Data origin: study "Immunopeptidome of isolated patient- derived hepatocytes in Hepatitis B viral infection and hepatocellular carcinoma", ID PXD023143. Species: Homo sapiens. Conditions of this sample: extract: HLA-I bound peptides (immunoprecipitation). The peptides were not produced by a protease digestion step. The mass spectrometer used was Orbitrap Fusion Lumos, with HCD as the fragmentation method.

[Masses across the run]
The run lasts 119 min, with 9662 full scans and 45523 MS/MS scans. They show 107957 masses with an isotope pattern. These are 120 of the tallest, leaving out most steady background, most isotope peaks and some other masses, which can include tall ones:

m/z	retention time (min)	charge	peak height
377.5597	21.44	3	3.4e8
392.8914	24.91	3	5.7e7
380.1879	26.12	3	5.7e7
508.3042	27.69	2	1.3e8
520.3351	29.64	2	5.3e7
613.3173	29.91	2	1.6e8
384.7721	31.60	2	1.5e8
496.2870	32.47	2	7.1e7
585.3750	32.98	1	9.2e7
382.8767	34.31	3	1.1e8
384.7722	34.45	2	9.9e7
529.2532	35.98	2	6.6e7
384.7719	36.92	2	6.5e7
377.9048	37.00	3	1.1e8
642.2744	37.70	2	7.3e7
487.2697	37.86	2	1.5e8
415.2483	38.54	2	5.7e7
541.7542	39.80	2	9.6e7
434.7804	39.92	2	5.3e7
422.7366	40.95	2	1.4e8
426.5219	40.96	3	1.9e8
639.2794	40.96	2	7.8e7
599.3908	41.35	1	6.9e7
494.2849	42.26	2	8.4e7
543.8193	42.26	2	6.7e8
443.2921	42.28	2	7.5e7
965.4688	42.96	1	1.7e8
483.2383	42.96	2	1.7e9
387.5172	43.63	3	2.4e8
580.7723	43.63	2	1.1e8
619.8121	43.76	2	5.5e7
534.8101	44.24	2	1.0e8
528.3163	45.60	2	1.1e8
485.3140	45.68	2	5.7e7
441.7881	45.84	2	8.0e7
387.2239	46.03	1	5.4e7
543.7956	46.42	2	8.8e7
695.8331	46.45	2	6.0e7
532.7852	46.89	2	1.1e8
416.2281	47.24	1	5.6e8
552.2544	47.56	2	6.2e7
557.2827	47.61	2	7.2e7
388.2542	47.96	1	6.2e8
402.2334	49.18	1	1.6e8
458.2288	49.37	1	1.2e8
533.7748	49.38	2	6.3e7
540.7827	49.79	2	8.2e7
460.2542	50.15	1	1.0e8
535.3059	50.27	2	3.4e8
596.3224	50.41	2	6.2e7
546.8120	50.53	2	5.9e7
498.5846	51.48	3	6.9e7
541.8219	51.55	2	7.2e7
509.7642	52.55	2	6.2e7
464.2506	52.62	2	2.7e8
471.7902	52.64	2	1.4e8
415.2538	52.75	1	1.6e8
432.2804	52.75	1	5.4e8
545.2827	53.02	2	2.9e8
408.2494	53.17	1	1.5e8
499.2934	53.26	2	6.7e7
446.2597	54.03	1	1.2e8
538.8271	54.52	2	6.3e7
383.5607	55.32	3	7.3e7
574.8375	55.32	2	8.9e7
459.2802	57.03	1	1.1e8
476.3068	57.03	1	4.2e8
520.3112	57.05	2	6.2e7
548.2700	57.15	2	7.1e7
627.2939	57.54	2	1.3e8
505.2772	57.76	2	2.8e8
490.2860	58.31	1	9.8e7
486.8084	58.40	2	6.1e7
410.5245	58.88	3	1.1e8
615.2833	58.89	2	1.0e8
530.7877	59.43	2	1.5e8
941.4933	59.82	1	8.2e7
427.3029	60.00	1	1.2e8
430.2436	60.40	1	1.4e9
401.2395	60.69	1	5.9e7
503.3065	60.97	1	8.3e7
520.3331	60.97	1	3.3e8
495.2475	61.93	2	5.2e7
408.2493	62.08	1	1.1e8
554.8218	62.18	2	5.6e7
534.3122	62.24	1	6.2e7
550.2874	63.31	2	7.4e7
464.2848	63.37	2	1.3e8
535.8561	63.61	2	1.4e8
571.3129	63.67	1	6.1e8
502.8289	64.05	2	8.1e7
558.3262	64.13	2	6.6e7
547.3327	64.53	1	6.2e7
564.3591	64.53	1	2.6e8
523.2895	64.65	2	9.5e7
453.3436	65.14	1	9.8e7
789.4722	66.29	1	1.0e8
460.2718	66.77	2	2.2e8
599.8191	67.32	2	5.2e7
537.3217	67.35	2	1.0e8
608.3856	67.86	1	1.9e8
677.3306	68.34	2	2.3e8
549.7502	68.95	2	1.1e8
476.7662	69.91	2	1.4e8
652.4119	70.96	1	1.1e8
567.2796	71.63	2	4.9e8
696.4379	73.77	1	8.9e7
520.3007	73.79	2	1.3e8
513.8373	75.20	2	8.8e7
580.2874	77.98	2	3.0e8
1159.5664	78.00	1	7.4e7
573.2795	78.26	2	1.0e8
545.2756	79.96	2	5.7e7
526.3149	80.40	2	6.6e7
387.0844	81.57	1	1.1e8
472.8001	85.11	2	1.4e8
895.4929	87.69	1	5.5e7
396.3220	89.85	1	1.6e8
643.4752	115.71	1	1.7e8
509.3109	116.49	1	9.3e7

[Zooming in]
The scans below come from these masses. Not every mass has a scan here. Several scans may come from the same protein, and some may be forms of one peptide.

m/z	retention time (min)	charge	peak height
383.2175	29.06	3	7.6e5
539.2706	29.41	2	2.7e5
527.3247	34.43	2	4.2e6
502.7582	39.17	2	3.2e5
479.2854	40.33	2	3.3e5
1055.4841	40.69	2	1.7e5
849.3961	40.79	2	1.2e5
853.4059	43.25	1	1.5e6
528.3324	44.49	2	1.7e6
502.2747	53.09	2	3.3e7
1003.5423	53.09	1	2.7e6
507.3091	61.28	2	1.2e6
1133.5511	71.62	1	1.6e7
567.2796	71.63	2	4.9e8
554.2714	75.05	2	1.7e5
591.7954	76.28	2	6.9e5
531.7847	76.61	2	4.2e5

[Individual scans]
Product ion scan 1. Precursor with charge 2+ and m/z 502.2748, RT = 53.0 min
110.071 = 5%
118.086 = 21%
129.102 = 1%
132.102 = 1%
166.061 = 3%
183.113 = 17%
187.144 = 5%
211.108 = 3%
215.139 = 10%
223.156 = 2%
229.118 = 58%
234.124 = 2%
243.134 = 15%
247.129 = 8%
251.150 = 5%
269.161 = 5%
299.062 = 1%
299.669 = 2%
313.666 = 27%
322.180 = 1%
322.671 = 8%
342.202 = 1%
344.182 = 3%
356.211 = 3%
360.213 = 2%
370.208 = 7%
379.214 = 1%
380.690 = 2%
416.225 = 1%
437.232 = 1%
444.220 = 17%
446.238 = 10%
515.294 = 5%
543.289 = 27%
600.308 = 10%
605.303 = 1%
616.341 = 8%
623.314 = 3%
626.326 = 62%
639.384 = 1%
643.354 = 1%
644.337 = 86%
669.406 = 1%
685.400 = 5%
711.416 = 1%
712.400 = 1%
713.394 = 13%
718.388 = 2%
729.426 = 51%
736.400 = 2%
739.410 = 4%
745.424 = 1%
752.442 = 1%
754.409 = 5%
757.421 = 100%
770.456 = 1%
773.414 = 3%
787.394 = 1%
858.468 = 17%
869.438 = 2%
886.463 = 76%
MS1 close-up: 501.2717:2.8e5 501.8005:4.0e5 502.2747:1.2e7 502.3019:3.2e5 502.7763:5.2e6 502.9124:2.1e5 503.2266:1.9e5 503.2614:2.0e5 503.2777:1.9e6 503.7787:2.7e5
Best match: RSAEVTLEV
Probability: 99%
Source protein: Tapasin (TAPBP, O15533)
Peak labels:
  757.42 b7
  644.34 b6
  886.46 b8
  626.33 b6-H2O
  229.12 y2-H2O
  729.43 a7
  543.29 b5
  313.67 b6-H2O^2
  118.09 y1
  858.47 a8
  444.22 b4
  243.13 internal-LE
  215.14 internal-TL
  322.67 b6^2
  616.34 a6
  247.13 y2
  370.21 b7-H2O^2
  187.14 internal-TL-CO
  515.29 a5
  739.41 b7-H2O
  344.18 internal-TLE
  360.21 y3
  869.44 b8-NH3
  342.20 y3-H2O
  416.23 a4
  379.21 b7^2

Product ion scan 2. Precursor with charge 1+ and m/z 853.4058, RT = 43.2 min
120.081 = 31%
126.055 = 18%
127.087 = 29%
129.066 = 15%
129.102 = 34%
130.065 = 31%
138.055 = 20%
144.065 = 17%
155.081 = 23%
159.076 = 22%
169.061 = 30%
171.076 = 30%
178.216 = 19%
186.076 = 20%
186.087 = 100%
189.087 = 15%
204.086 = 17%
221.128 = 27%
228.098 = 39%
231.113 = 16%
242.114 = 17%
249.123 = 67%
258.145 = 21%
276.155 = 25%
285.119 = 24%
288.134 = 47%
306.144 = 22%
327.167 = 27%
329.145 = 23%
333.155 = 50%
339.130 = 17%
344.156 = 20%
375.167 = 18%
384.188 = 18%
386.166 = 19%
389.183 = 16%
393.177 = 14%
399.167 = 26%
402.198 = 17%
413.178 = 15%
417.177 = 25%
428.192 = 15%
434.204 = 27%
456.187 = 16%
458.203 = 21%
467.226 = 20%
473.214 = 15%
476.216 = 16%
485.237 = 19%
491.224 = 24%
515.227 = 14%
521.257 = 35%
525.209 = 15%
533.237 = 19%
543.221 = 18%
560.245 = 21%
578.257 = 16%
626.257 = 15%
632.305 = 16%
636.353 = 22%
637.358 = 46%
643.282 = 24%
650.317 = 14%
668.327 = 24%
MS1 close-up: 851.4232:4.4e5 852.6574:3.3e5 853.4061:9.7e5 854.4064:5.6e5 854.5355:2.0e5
Best match: GQFTGSTGV
Probability: 99%
Source protein: Protein SON (SON, P18583)
Peak labels:
  186.09 b2
  333.16 b3
  288.13 internal-FTG-H2O
  521.26 y6
  120.08 F immonium
  434.20 b4
  417.18 b4-NH3
  276.16 y3
  668.33 y7
  491.22 b5
  306.14 internal-FTG
  560.25 b6-H2O
  258.15 y3-H2O
  402.20 y5-H2O
  578.26 b6
  473.21 b5-H2O
  393.18 internal-FTGS
  650.32 y7-H2O

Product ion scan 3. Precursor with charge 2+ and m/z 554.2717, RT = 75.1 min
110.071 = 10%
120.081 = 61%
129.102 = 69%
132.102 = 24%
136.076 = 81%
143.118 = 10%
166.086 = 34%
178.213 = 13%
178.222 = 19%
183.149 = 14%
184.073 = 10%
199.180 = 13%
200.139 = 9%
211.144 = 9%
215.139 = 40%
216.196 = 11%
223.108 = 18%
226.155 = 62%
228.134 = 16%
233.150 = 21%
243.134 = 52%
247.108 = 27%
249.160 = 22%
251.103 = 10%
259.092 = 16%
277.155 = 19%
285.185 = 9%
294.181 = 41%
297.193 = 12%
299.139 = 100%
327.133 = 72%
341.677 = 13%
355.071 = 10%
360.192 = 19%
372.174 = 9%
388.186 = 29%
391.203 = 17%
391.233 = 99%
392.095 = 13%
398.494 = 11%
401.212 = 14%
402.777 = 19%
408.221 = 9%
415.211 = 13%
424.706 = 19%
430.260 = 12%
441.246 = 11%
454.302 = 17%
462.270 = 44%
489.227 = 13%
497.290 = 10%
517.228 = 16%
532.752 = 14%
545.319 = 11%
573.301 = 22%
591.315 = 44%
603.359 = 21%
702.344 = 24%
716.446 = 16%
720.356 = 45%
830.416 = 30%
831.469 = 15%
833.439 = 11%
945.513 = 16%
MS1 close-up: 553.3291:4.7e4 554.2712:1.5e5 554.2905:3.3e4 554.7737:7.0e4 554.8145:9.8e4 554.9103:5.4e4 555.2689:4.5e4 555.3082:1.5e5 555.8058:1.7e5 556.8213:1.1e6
Best match: [Gln->pyro-Glu]-QYLEEAPKF
Probability: 99%
Source protein: Trafficking protein particle complex subunit 6A (TRAPPC6A, O75865)
Peak labels:
  391.23 y3
  136.08 Y immonium
  120.08 F immonium
  720.36 y6
  591.32 y5
  462.27 y4
  294.18 y2
  166.09 y1
  388.19 b3
  247.11 a2
  702.34 y6-H2O
  573.30 y5-H2O
  360.19 a3
  277.16 y2-NH3
  517.23 b4
  297.19 internal-APK
  833.44 y7
  408.22 y7-H2O^2
  372.17 internal-LEE

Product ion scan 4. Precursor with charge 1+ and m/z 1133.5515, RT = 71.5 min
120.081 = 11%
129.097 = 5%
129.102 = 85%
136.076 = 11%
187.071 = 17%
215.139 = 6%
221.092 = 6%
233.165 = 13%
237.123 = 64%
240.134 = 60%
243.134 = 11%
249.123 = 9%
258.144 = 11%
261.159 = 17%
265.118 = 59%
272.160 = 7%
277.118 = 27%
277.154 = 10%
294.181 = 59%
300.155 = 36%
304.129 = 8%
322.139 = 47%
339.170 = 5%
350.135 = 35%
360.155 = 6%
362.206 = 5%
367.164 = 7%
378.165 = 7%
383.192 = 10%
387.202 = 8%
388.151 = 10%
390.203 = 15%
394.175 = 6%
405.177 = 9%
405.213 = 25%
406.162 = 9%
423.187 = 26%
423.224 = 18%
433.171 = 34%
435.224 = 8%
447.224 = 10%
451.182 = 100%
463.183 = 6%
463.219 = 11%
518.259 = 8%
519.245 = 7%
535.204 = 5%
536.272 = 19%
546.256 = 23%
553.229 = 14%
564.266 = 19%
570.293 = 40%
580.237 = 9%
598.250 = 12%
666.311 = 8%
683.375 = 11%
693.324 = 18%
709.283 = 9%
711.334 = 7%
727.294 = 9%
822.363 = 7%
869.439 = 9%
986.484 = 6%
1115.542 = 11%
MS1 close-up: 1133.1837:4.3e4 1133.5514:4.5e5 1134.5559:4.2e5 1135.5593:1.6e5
Best match: TYGEIFEKF
Probability: 99%
Source protein: NADH dehydrogenase [ubiquinone] 1 subunit C2 (NDUFC2, O95298)
Peak labels:
  451.18 b4
  237.12 a2
  240.13 internal-EK-H2O
  294.18 y2
  265.12 b2
  322.14 b3
  570.29 y4
  300.16 internal-GEI
  350.14 internal-YGE
  433.17 b4-H2O
  277.12 internal-FE
  423.19 a4
  405.21 y3-H2O
  546.26 b5-H2O
  536.27 a5
  564.27 b5
  423.22 y3
  693.32 b6-H2O
  261.16 internal-IF
  187.07 internal-GE
  390.20 internal-EIF
  233.17 internal-IF-CO
  136.08 Y immonium
  1115.54 parent-H2O
  258.14 internal-EK
  463.22 internal-YGEI
  243.13 internal-EI
  683.38 y5
  120.08 F immonium
  447.22 internal-GEIF
  869.44 y7
  249.12 internal-FE-CO
  711.33 b6
  822.36 b7-H2O
  519.25 internal-EIFE
  215.14 internal-EI-CO
  221.09 internal-YG

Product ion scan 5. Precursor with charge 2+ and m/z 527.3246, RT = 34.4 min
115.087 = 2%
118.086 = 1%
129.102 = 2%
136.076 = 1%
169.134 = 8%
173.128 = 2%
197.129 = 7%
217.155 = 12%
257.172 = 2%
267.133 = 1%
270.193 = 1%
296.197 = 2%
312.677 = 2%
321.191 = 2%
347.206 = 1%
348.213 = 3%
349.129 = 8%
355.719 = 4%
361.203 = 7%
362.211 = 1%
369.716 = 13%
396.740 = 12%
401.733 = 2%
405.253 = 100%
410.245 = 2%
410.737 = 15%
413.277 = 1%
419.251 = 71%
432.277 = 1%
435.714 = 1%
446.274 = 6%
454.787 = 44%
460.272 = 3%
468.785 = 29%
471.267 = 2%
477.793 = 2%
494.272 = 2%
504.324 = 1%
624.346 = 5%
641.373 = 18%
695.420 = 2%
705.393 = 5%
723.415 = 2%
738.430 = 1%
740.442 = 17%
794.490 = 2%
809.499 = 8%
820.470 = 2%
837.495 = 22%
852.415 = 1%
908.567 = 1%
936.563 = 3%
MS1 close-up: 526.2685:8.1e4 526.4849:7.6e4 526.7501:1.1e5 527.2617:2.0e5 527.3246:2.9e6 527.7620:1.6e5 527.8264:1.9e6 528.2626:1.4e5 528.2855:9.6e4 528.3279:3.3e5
Best match: IRKENPVVV
Probability: 99%
Source protein: AN1-type zinc finger protein 5 (ZFAND5, O76080) (or a close relative)
Peak labels:
  419.25 b7^2
  468.79 b8^2
  837.50 b7
  641.37 b5
  410.74 b7-NH3^2
  369.72 b6^2
  217.16 y2
  169.13 internal-PV-CO
  809.50 a7
  361.20 b6-NH3^2
  197.13 internal-PV
  624.35 b5-NH3
  936.56 b8
  460.27 b8-NH3^2
  312.68 b5-NH3^2
  296.20 internal-PVV
  410.25 b7-H2O^2
  321.19 b5^2
  820.47 b7-NH3
  738.43 b6
  908.57 a8
  118.09 y1
  270.19 b2
  413.28 y4

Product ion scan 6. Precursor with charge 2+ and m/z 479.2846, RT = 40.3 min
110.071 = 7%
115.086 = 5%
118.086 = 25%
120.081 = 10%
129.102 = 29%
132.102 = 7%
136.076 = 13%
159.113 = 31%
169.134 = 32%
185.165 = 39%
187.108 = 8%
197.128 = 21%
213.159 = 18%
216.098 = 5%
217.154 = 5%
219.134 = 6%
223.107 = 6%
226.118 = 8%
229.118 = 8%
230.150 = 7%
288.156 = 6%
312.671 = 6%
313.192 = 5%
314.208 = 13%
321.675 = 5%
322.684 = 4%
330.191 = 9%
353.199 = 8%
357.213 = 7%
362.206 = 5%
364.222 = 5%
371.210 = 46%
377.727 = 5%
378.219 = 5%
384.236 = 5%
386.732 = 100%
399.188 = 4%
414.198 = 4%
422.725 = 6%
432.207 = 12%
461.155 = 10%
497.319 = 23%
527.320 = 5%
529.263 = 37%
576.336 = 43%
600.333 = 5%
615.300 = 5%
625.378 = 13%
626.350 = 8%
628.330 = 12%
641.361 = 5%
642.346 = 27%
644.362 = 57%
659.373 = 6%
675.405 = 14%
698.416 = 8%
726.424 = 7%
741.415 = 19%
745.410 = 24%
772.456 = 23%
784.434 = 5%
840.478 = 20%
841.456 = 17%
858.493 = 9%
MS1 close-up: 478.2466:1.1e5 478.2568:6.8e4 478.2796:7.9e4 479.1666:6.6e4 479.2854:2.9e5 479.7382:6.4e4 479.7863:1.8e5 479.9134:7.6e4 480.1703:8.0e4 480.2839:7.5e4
Best match: VLKSSEPVV
Probability: 99%
Source protein: Protein SON (SON, P18583)
Peak labels:
  644.36 b6
  371.21 b7^2
  185.17 a2
  118.09 y1
  745.41 y7
  840.48 b8
  741.42 b7
  213.16 b2
  314.21 y3
  432.21 internal-KSSE
  858.49 y8
  626.35 b6-H2O
  362.21 b7-H2O^2
  217.15 y2
  322.68 b6^2

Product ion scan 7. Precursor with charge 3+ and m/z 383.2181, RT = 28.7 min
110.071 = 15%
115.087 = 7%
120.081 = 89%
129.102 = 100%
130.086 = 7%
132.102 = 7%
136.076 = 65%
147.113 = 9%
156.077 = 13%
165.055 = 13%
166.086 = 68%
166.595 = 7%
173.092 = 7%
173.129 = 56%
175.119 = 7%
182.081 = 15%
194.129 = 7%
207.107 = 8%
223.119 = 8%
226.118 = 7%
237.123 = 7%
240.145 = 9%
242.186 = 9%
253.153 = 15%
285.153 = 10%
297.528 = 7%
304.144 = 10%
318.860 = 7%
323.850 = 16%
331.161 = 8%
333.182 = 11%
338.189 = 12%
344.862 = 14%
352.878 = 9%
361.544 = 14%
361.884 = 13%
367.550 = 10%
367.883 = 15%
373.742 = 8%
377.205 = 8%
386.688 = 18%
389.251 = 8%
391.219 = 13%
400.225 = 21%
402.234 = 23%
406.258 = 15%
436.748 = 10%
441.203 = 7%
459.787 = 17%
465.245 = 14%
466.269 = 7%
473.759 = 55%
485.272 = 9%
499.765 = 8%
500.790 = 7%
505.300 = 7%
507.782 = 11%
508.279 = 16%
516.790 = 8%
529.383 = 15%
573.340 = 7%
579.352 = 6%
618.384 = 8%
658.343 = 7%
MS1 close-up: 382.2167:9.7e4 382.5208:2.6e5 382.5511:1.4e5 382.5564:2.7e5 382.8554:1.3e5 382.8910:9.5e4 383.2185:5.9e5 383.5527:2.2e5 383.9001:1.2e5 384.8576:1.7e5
Best match: M[Oxidation]RHKLKTAF
Probability: 99%
Source protein: FACT complex subunit SPT16 (SUPT16H, Q9Y5B9)
Peak labels:
  120.08 F immonium
  166.09 y1
  110.07 H immonium
  361.88 parent-CH4SO^3
  333.18 b5-NH3^2
  285.15 b4^2
  304.14 b2
  240.15 b2-CH4SO
  377.21 b3-CH4SO
  618.38 b5-CH4SO
  505.30 b4-CH4SO
  466.27 y4
  237.12 y2
  441.20 b3
  579.35 y5

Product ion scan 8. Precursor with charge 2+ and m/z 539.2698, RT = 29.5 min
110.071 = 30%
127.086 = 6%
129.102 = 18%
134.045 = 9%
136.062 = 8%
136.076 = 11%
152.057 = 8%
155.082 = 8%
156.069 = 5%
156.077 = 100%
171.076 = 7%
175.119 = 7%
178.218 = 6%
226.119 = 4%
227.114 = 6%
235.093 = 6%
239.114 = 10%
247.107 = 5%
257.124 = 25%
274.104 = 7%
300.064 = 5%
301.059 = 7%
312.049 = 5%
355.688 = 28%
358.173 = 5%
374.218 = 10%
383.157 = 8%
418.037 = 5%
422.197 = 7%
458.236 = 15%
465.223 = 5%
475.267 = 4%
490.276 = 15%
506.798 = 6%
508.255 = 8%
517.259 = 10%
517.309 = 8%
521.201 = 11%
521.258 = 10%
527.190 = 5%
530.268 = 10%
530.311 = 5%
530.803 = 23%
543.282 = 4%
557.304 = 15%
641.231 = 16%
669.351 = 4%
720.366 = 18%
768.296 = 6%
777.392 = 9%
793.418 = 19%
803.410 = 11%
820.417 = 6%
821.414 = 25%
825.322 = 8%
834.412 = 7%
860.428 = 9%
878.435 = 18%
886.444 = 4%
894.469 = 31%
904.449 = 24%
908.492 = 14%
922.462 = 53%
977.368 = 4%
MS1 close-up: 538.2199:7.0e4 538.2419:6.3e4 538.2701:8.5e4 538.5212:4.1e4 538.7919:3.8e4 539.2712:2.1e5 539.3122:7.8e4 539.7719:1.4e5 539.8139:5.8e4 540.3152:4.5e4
Best match: SRVDVYTTH
Probability: 99%
Source protein: Lysosomal acid lipase/cholesteryl ester hydrolase (LIPA, P38571)
Peak labels:
  156.08 y1
  922.46 b8
  894.47 a8
  110.07 H immonium
  257.12 y2
  821.41 b7
  904.45 b8-H2O
  793.42 a7
  720.37 b6
  458.24 b4
  557.30 b5
  803.41 b7-H2O
  136.08 Y immonium
  239.11 y2-H2O
  530.27 parent-H2O^2
  227.11 b2-NH3
  358.17 y3

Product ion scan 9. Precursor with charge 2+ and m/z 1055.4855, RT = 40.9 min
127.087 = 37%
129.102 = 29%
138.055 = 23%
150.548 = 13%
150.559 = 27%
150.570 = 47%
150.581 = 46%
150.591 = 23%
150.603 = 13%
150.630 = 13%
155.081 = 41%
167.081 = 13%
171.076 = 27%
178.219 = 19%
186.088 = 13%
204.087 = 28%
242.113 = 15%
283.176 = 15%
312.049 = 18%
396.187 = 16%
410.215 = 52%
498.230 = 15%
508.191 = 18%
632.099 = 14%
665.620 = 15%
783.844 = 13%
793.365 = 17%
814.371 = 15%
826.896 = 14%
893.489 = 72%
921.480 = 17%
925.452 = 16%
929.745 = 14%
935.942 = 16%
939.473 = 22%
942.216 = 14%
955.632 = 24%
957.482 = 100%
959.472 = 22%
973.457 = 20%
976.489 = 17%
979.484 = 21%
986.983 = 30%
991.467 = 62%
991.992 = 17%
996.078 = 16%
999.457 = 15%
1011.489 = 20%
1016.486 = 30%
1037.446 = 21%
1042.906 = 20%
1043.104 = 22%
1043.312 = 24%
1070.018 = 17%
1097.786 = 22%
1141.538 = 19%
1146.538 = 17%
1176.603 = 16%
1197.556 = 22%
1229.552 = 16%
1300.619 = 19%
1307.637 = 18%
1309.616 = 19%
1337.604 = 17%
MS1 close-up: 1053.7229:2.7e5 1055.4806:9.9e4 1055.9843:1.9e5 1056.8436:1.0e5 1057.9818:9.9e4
Best match: unidentified

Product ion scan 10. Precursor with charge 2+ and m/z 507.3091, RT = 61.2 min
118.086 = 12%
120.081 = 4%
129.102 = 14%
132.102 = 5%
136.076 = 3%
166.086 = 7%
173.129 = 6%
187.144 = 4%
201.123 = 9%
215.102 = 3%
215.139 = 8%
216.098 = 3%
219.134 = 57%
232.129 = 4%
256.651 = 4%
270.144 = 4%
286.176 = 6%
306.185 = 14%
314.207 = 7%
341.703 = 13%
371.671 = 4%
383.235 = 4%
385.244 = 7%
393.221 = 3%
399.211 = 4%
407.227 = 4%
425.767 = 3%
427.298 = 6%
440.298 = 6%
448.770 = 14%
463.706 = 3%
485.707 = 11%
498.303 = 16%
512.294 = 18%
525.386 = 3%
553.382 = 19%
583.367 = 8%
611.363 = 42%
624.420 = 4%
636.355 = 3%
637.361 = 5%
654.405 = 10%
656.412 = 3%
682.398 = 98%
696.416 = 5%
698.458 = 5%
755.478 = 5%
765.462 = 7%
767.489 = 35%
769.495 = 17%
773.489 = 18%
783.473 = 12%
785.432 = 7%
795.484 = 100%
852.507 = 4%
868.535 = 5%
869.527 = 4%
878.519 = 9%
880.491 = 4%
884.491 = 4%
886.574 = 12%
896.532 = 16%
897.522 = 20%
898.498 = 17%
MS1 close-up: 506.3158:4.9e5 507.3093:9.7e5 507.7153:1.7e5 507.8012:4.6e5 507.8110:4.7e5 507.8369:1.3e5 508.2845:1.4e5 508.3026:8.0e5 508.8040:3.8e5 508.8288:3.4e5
Best match: RQNLVALTV
Probability: 99%
Source protein: Exonuclease 3'-5' domain-containing protein 2 (EXD2, Q9NVH0)
Peak labels:
  795.48 b7
  682.40 b6
  219.13 y2
  611.36 b5
  767.49 a7
  512.29 b4
  498.30 parent-H2O^2
  896.53 b8
  306.19 b5^2
  448.77 b8^2
  341.70 b6^2
  118.09 y1
  654.41 a6
  201.12 y2-H2O
  878.52 b8-H2O
  583.37 a5
  215.14 internal-LT
  314.21 y3-H2O
  385.24 y4-H2O
  286.18 internal-ALT
  868.54 a8
  187.14 internal-LT-CO
  256.65 b4^2
  399.21 b3
Probably mixed in: RLLGLETNV [z=2] - y2 232.13, b4 440.30, b5 553.38, b7 783.47, b8 897.52

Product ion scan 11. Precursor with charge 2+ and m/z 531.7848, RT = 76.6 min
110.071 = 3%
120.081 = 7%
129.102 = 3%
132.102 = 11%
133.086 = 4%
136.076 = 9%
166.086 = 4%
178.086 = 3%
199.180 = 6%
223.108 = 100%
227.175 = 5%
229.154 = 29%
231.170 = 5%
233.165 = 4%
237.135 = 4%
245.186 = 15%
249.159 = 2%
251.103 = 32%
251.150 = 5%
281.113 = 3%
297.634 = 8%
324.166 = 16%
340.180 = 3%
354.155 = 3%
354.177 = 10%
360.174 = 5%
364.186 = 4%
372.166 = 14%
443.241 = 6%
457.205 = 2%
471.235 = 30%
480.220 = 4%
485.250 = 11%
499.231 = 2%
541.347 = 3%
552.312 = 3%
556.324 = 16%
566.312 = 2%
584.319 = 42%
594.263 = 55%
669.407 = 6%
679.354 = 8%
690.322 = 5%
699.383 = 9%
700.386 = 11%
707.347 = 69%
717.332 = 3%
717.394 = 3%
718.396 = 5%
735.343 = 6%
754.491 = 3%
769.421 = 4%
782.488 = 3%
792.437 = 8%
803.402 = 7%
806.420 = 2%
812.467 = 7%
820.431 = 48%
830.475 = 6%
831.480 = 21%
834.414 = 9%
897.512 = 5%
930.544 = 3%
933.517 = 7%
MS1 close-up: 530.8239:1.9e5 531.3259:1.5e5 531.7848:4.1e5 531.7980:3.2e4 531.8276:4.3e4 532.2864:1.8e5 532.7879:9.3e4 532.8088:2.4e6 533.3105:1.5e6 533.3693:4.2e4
Best match: SYLFSHVPL
Probability: 99%
Source protein: Ribose-phosphate pyrophosphokinase 1 (PRPS1, P60891) (or a close relative)
Peak labels:
  223.11 a2
  707.35 a6
  251.10 b2
  471.24 internal-FSHV
  229.15 y2
  324.17 internal-SHV
  372.17 internal-FSH
  485.25 internal-LFSH
  132.10 y1
  834.41 b7
  136.08 Y immonium
  699.38 y6
  120.08 F immonium
  812.47 y7
  735.34 b6
  364.19 b3
  552.31 y5
  717.33 b6-H2O
  354.16 internal-FSH-H2O
  110.07 H immonium
  806.42 a7

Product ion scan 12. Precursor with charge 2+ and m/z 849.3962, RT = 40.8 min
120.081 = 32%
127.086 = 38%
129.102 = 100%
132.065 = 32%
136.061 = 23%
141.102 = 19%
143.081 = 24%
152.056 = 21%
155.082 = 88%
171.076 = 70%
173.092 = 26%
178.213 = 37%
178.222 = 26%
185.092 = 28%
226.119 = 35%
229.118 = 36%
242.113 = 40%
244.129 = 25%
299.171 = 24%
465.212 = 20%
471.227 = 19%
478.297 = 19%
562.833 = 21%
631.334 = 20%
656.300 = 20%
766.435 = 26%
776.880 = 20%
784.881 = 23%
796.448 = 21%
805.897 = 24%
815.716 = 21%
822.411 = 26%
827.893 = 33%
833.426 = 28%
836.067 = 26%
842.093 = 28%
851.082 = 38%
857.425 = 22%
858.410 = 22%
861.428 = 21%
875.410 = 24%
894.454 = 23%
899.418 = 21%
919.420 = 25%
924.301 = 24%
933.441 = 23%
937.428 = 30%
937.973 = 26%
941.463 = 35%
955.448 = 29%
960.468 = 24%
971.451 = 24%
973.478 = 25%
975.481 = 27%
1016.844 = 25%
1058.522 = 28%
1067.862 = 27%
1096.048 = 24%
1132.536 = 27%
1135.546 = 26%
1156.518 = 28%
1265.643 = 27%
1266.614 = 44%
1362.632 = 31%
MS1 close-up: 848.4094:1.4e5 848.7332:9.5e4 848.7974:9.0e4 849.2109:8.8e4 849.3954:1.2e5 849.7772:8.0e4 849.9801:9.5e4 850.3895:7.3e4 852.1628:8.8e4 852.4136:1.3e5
Best match: not identified

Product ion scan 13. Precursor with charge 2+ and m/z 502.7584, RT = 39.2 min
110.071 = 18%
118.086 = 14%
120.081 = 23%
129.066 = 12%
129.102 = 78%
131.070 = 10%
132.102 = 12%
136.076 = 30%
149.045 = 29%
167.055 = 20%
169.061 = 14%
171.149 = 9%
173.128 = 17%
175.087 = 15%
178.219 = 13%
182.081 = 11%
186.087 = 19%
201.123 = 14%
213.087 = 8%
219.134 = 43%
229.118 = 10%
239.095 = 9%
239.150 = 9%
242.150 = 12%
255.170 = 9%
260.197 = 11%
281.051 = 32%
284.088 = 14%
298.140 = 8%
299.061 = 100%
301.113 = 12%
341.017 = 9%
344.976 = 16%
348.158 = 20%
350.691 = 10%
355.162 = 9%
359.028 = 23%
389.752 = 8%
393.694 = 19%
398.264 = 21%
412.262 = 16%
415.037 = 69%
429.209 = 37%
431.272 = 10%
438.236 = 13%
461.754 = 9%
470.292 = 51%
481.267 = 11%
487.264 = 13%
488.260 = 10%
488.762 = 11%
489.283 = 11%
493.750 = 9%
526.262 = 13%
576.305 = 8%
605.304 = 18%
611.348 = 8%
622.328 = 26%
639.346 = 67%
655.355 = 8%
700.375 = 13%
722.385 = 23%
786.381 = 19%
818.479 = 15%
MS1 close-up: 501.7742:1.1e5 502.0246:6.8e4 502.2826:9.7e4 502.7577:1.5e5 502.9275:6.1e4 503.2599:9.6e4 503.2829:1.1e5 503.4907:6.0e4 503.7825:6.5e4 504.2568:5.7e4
Best match: KQGDPIM[Oxidation]TV
Probability: 99%
Source protein: Tectonic-2 (TCTN2, Q96GX1)
Peak labels:
  639.35 b6
  219.13 y2
  429.21 b4
  722.39 b7-CH4SO
  348.16 y3-H2O
  786.38 b7
  393.69 b7^2
  118.09 y1
  201.12 y2-H2O
  526.26 b5
  301.11 internal-QGD
  239.15 b2-H2O
  493.75 parent-H2O^2
  576.31 y5
  611.35 a6

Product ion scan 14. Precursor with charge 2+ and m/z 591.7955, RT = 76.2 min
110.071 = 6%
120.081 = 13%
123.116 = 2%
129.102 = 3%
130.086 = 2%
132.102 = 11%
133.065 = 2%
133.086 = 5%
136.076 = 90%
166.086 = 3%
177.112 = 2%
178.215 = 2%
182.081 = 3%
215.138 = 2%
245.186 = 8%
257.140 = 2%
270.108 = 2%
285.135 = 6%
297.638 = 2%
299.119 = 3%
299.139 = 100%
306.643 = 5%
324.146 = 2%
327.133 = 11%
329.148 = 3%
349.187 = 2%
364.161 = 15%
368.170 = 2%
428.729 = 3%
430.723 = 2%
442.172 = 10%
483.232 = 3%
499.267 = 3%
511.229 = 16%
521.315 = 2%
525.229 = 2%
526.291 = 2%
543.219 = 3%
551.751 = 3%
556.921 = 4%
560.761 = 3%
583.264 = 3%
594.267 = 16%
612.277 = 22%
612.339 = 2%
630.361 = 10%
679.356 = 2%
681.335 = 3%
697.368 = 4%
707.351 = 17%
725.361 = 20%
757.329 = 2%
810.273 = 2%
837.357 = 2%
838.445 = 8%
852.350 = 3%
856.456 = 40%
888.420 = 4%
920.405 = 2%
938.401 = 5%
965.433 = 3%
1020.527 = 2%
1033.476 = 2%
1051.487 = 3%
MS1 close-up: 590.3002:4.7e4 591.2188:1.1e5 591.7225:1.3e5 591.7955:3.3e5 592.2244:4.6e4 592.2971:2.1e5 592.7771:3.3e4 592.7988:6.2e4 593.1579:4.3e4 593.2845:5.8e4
Best match: YYPEHFTLL
Probability: 99%
Source protein: Caspase recruitment domain-containing protein 10 (CARD10, Q9BWT7)
Peak labels:
  299.14 a2
  136.08 Y immonium
  856.46 y7
  612.28 internal-PEHFT
  725.36 internal-PEHFTL
  511.23 internal-PEHF
  364.16 internal-PEH
  120.08 F immonium
  132.10 y1
  327.13 b2
  630.36 y5
  838.45 y7-H2O
  245.19 y2
  285.14 internal-HF
  110.07 H immonium
  938.40 b7
  428.73 y7^2
  499.27 internal-HFTL
  1051.49 b8
  837.36 b6
  215.14 internal-TL
  1033.48 b8-H2O
  257.14 internal-HF-CO

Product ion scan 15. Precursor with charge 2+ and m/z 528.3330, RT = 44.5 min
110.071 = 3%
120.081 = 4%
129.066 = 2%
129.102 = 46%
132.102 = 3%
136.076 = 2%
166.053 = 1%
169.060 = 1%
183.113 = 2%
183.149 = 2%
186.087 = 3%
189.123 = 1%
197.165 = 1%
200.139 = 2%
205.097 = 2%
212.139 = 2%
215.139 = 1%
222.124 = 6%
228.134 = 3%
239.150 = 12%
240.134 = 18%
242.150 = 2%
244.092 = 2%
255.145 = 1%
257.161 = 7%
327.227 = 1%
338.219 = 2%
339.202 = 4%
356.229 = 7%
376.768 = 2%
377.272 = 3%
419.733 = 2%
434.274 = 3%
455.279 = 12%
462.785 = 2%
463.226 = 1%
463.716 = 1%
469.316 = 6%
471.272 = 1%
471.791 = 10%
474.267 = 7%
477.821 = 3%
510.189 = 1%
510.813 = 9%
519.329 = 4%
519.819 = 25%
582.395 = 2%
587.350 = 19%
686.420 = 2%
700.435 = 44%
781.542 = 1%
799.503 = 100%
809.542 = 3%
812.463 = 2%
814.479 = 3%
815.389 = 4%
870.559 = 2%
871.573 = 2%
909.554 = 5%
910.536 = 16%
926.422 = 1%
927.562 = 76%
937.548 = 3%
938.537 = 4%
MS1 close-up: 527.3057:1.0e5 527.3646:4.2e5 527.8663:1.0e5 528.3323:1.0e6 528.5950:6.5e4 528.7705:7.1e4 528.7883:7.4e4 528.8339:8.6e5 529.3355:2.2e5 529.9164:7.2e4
Best match: KQVLLREGI
Probability: 99%
Source protein: Cleavage and polyadenylation specificity factor subunit 2 (CPSF2, Q9P2I0)
Peak labels:
  799.50 y7
  927.56 y8
  700.44 y6
  519.82 parent-NH3^2
  587.35 y5
  240.13 b2-NH3
  910.54 y8-NH3
  455.28 y8-H2O^2
  239.15 b2-H2O
  474.27 y4
  356.23 b3
  257.16 b2
  469.32 b4
  909.55 y8-H2O
  519.33 parent-H2O^2
  339.20 b3-NH3
  434.27 b7^2
  228.13 internal-QV
  132.10 y1
  462.79 b8^2
  338.22 b3-H2O
  582.40 b5
  200.14 internal-QV-CO
  189.12 y2

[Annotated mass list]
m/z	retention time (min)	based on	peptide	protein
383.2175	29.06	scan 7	M[Oxidation]RHKLKTAF	SUPT16H
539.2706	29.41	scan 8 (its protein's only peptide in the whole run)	SRVDVYTTH	LIPA (rests on one peptide)
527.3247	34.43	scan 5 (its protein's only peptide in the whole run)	IRKENPVVV	ZFAND5 (or a close relative) (rests on one peptide)
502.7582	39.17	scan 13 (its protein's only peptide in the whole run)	KQGDPIM[Oxidation]TV	TCTN2 (rests on one peptide)
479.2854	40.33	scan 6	VLKSSEPVV	SON
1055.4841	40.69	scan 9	unknown	-
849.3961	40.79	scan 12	unknown	-
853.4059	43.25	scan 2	GQFTGSTGV	SON
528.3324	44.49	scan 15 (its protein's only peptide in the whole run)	KQVLLREGI	CPSF2 (rests on one peptide)
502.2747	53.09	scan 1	RSAEVTLEV	TAPBP
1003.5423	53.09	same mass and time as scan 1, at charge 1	RSAEVTLEV	TAPBP
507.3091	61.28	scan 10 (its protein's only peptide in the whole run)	RQNLVALTV	EXD2 (rests on one peptide)
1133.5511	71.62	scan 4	TYGEIFEKF	NDUFC2
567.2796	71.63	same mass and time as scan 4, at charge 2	TYGEIFEKF	NDUFC2
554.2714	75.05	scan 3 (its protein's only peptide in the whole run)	[Gln->pyro-Glu]-QYLEEAPKF	TRAPPC6A (rests on one peptide)
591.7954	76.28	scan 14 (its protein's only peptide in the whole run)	YYPEHFTLL	CARD10 (rests on one peptide)
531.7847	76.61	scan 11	SYLFSHVPL	PRPS1 (or a close relative)

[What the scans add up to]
- Scans 2 and 6: 2 peptides of Protein SON (SON, P18583). These scans cover residues 256-264 and 2268-2276 of its 2426 residues.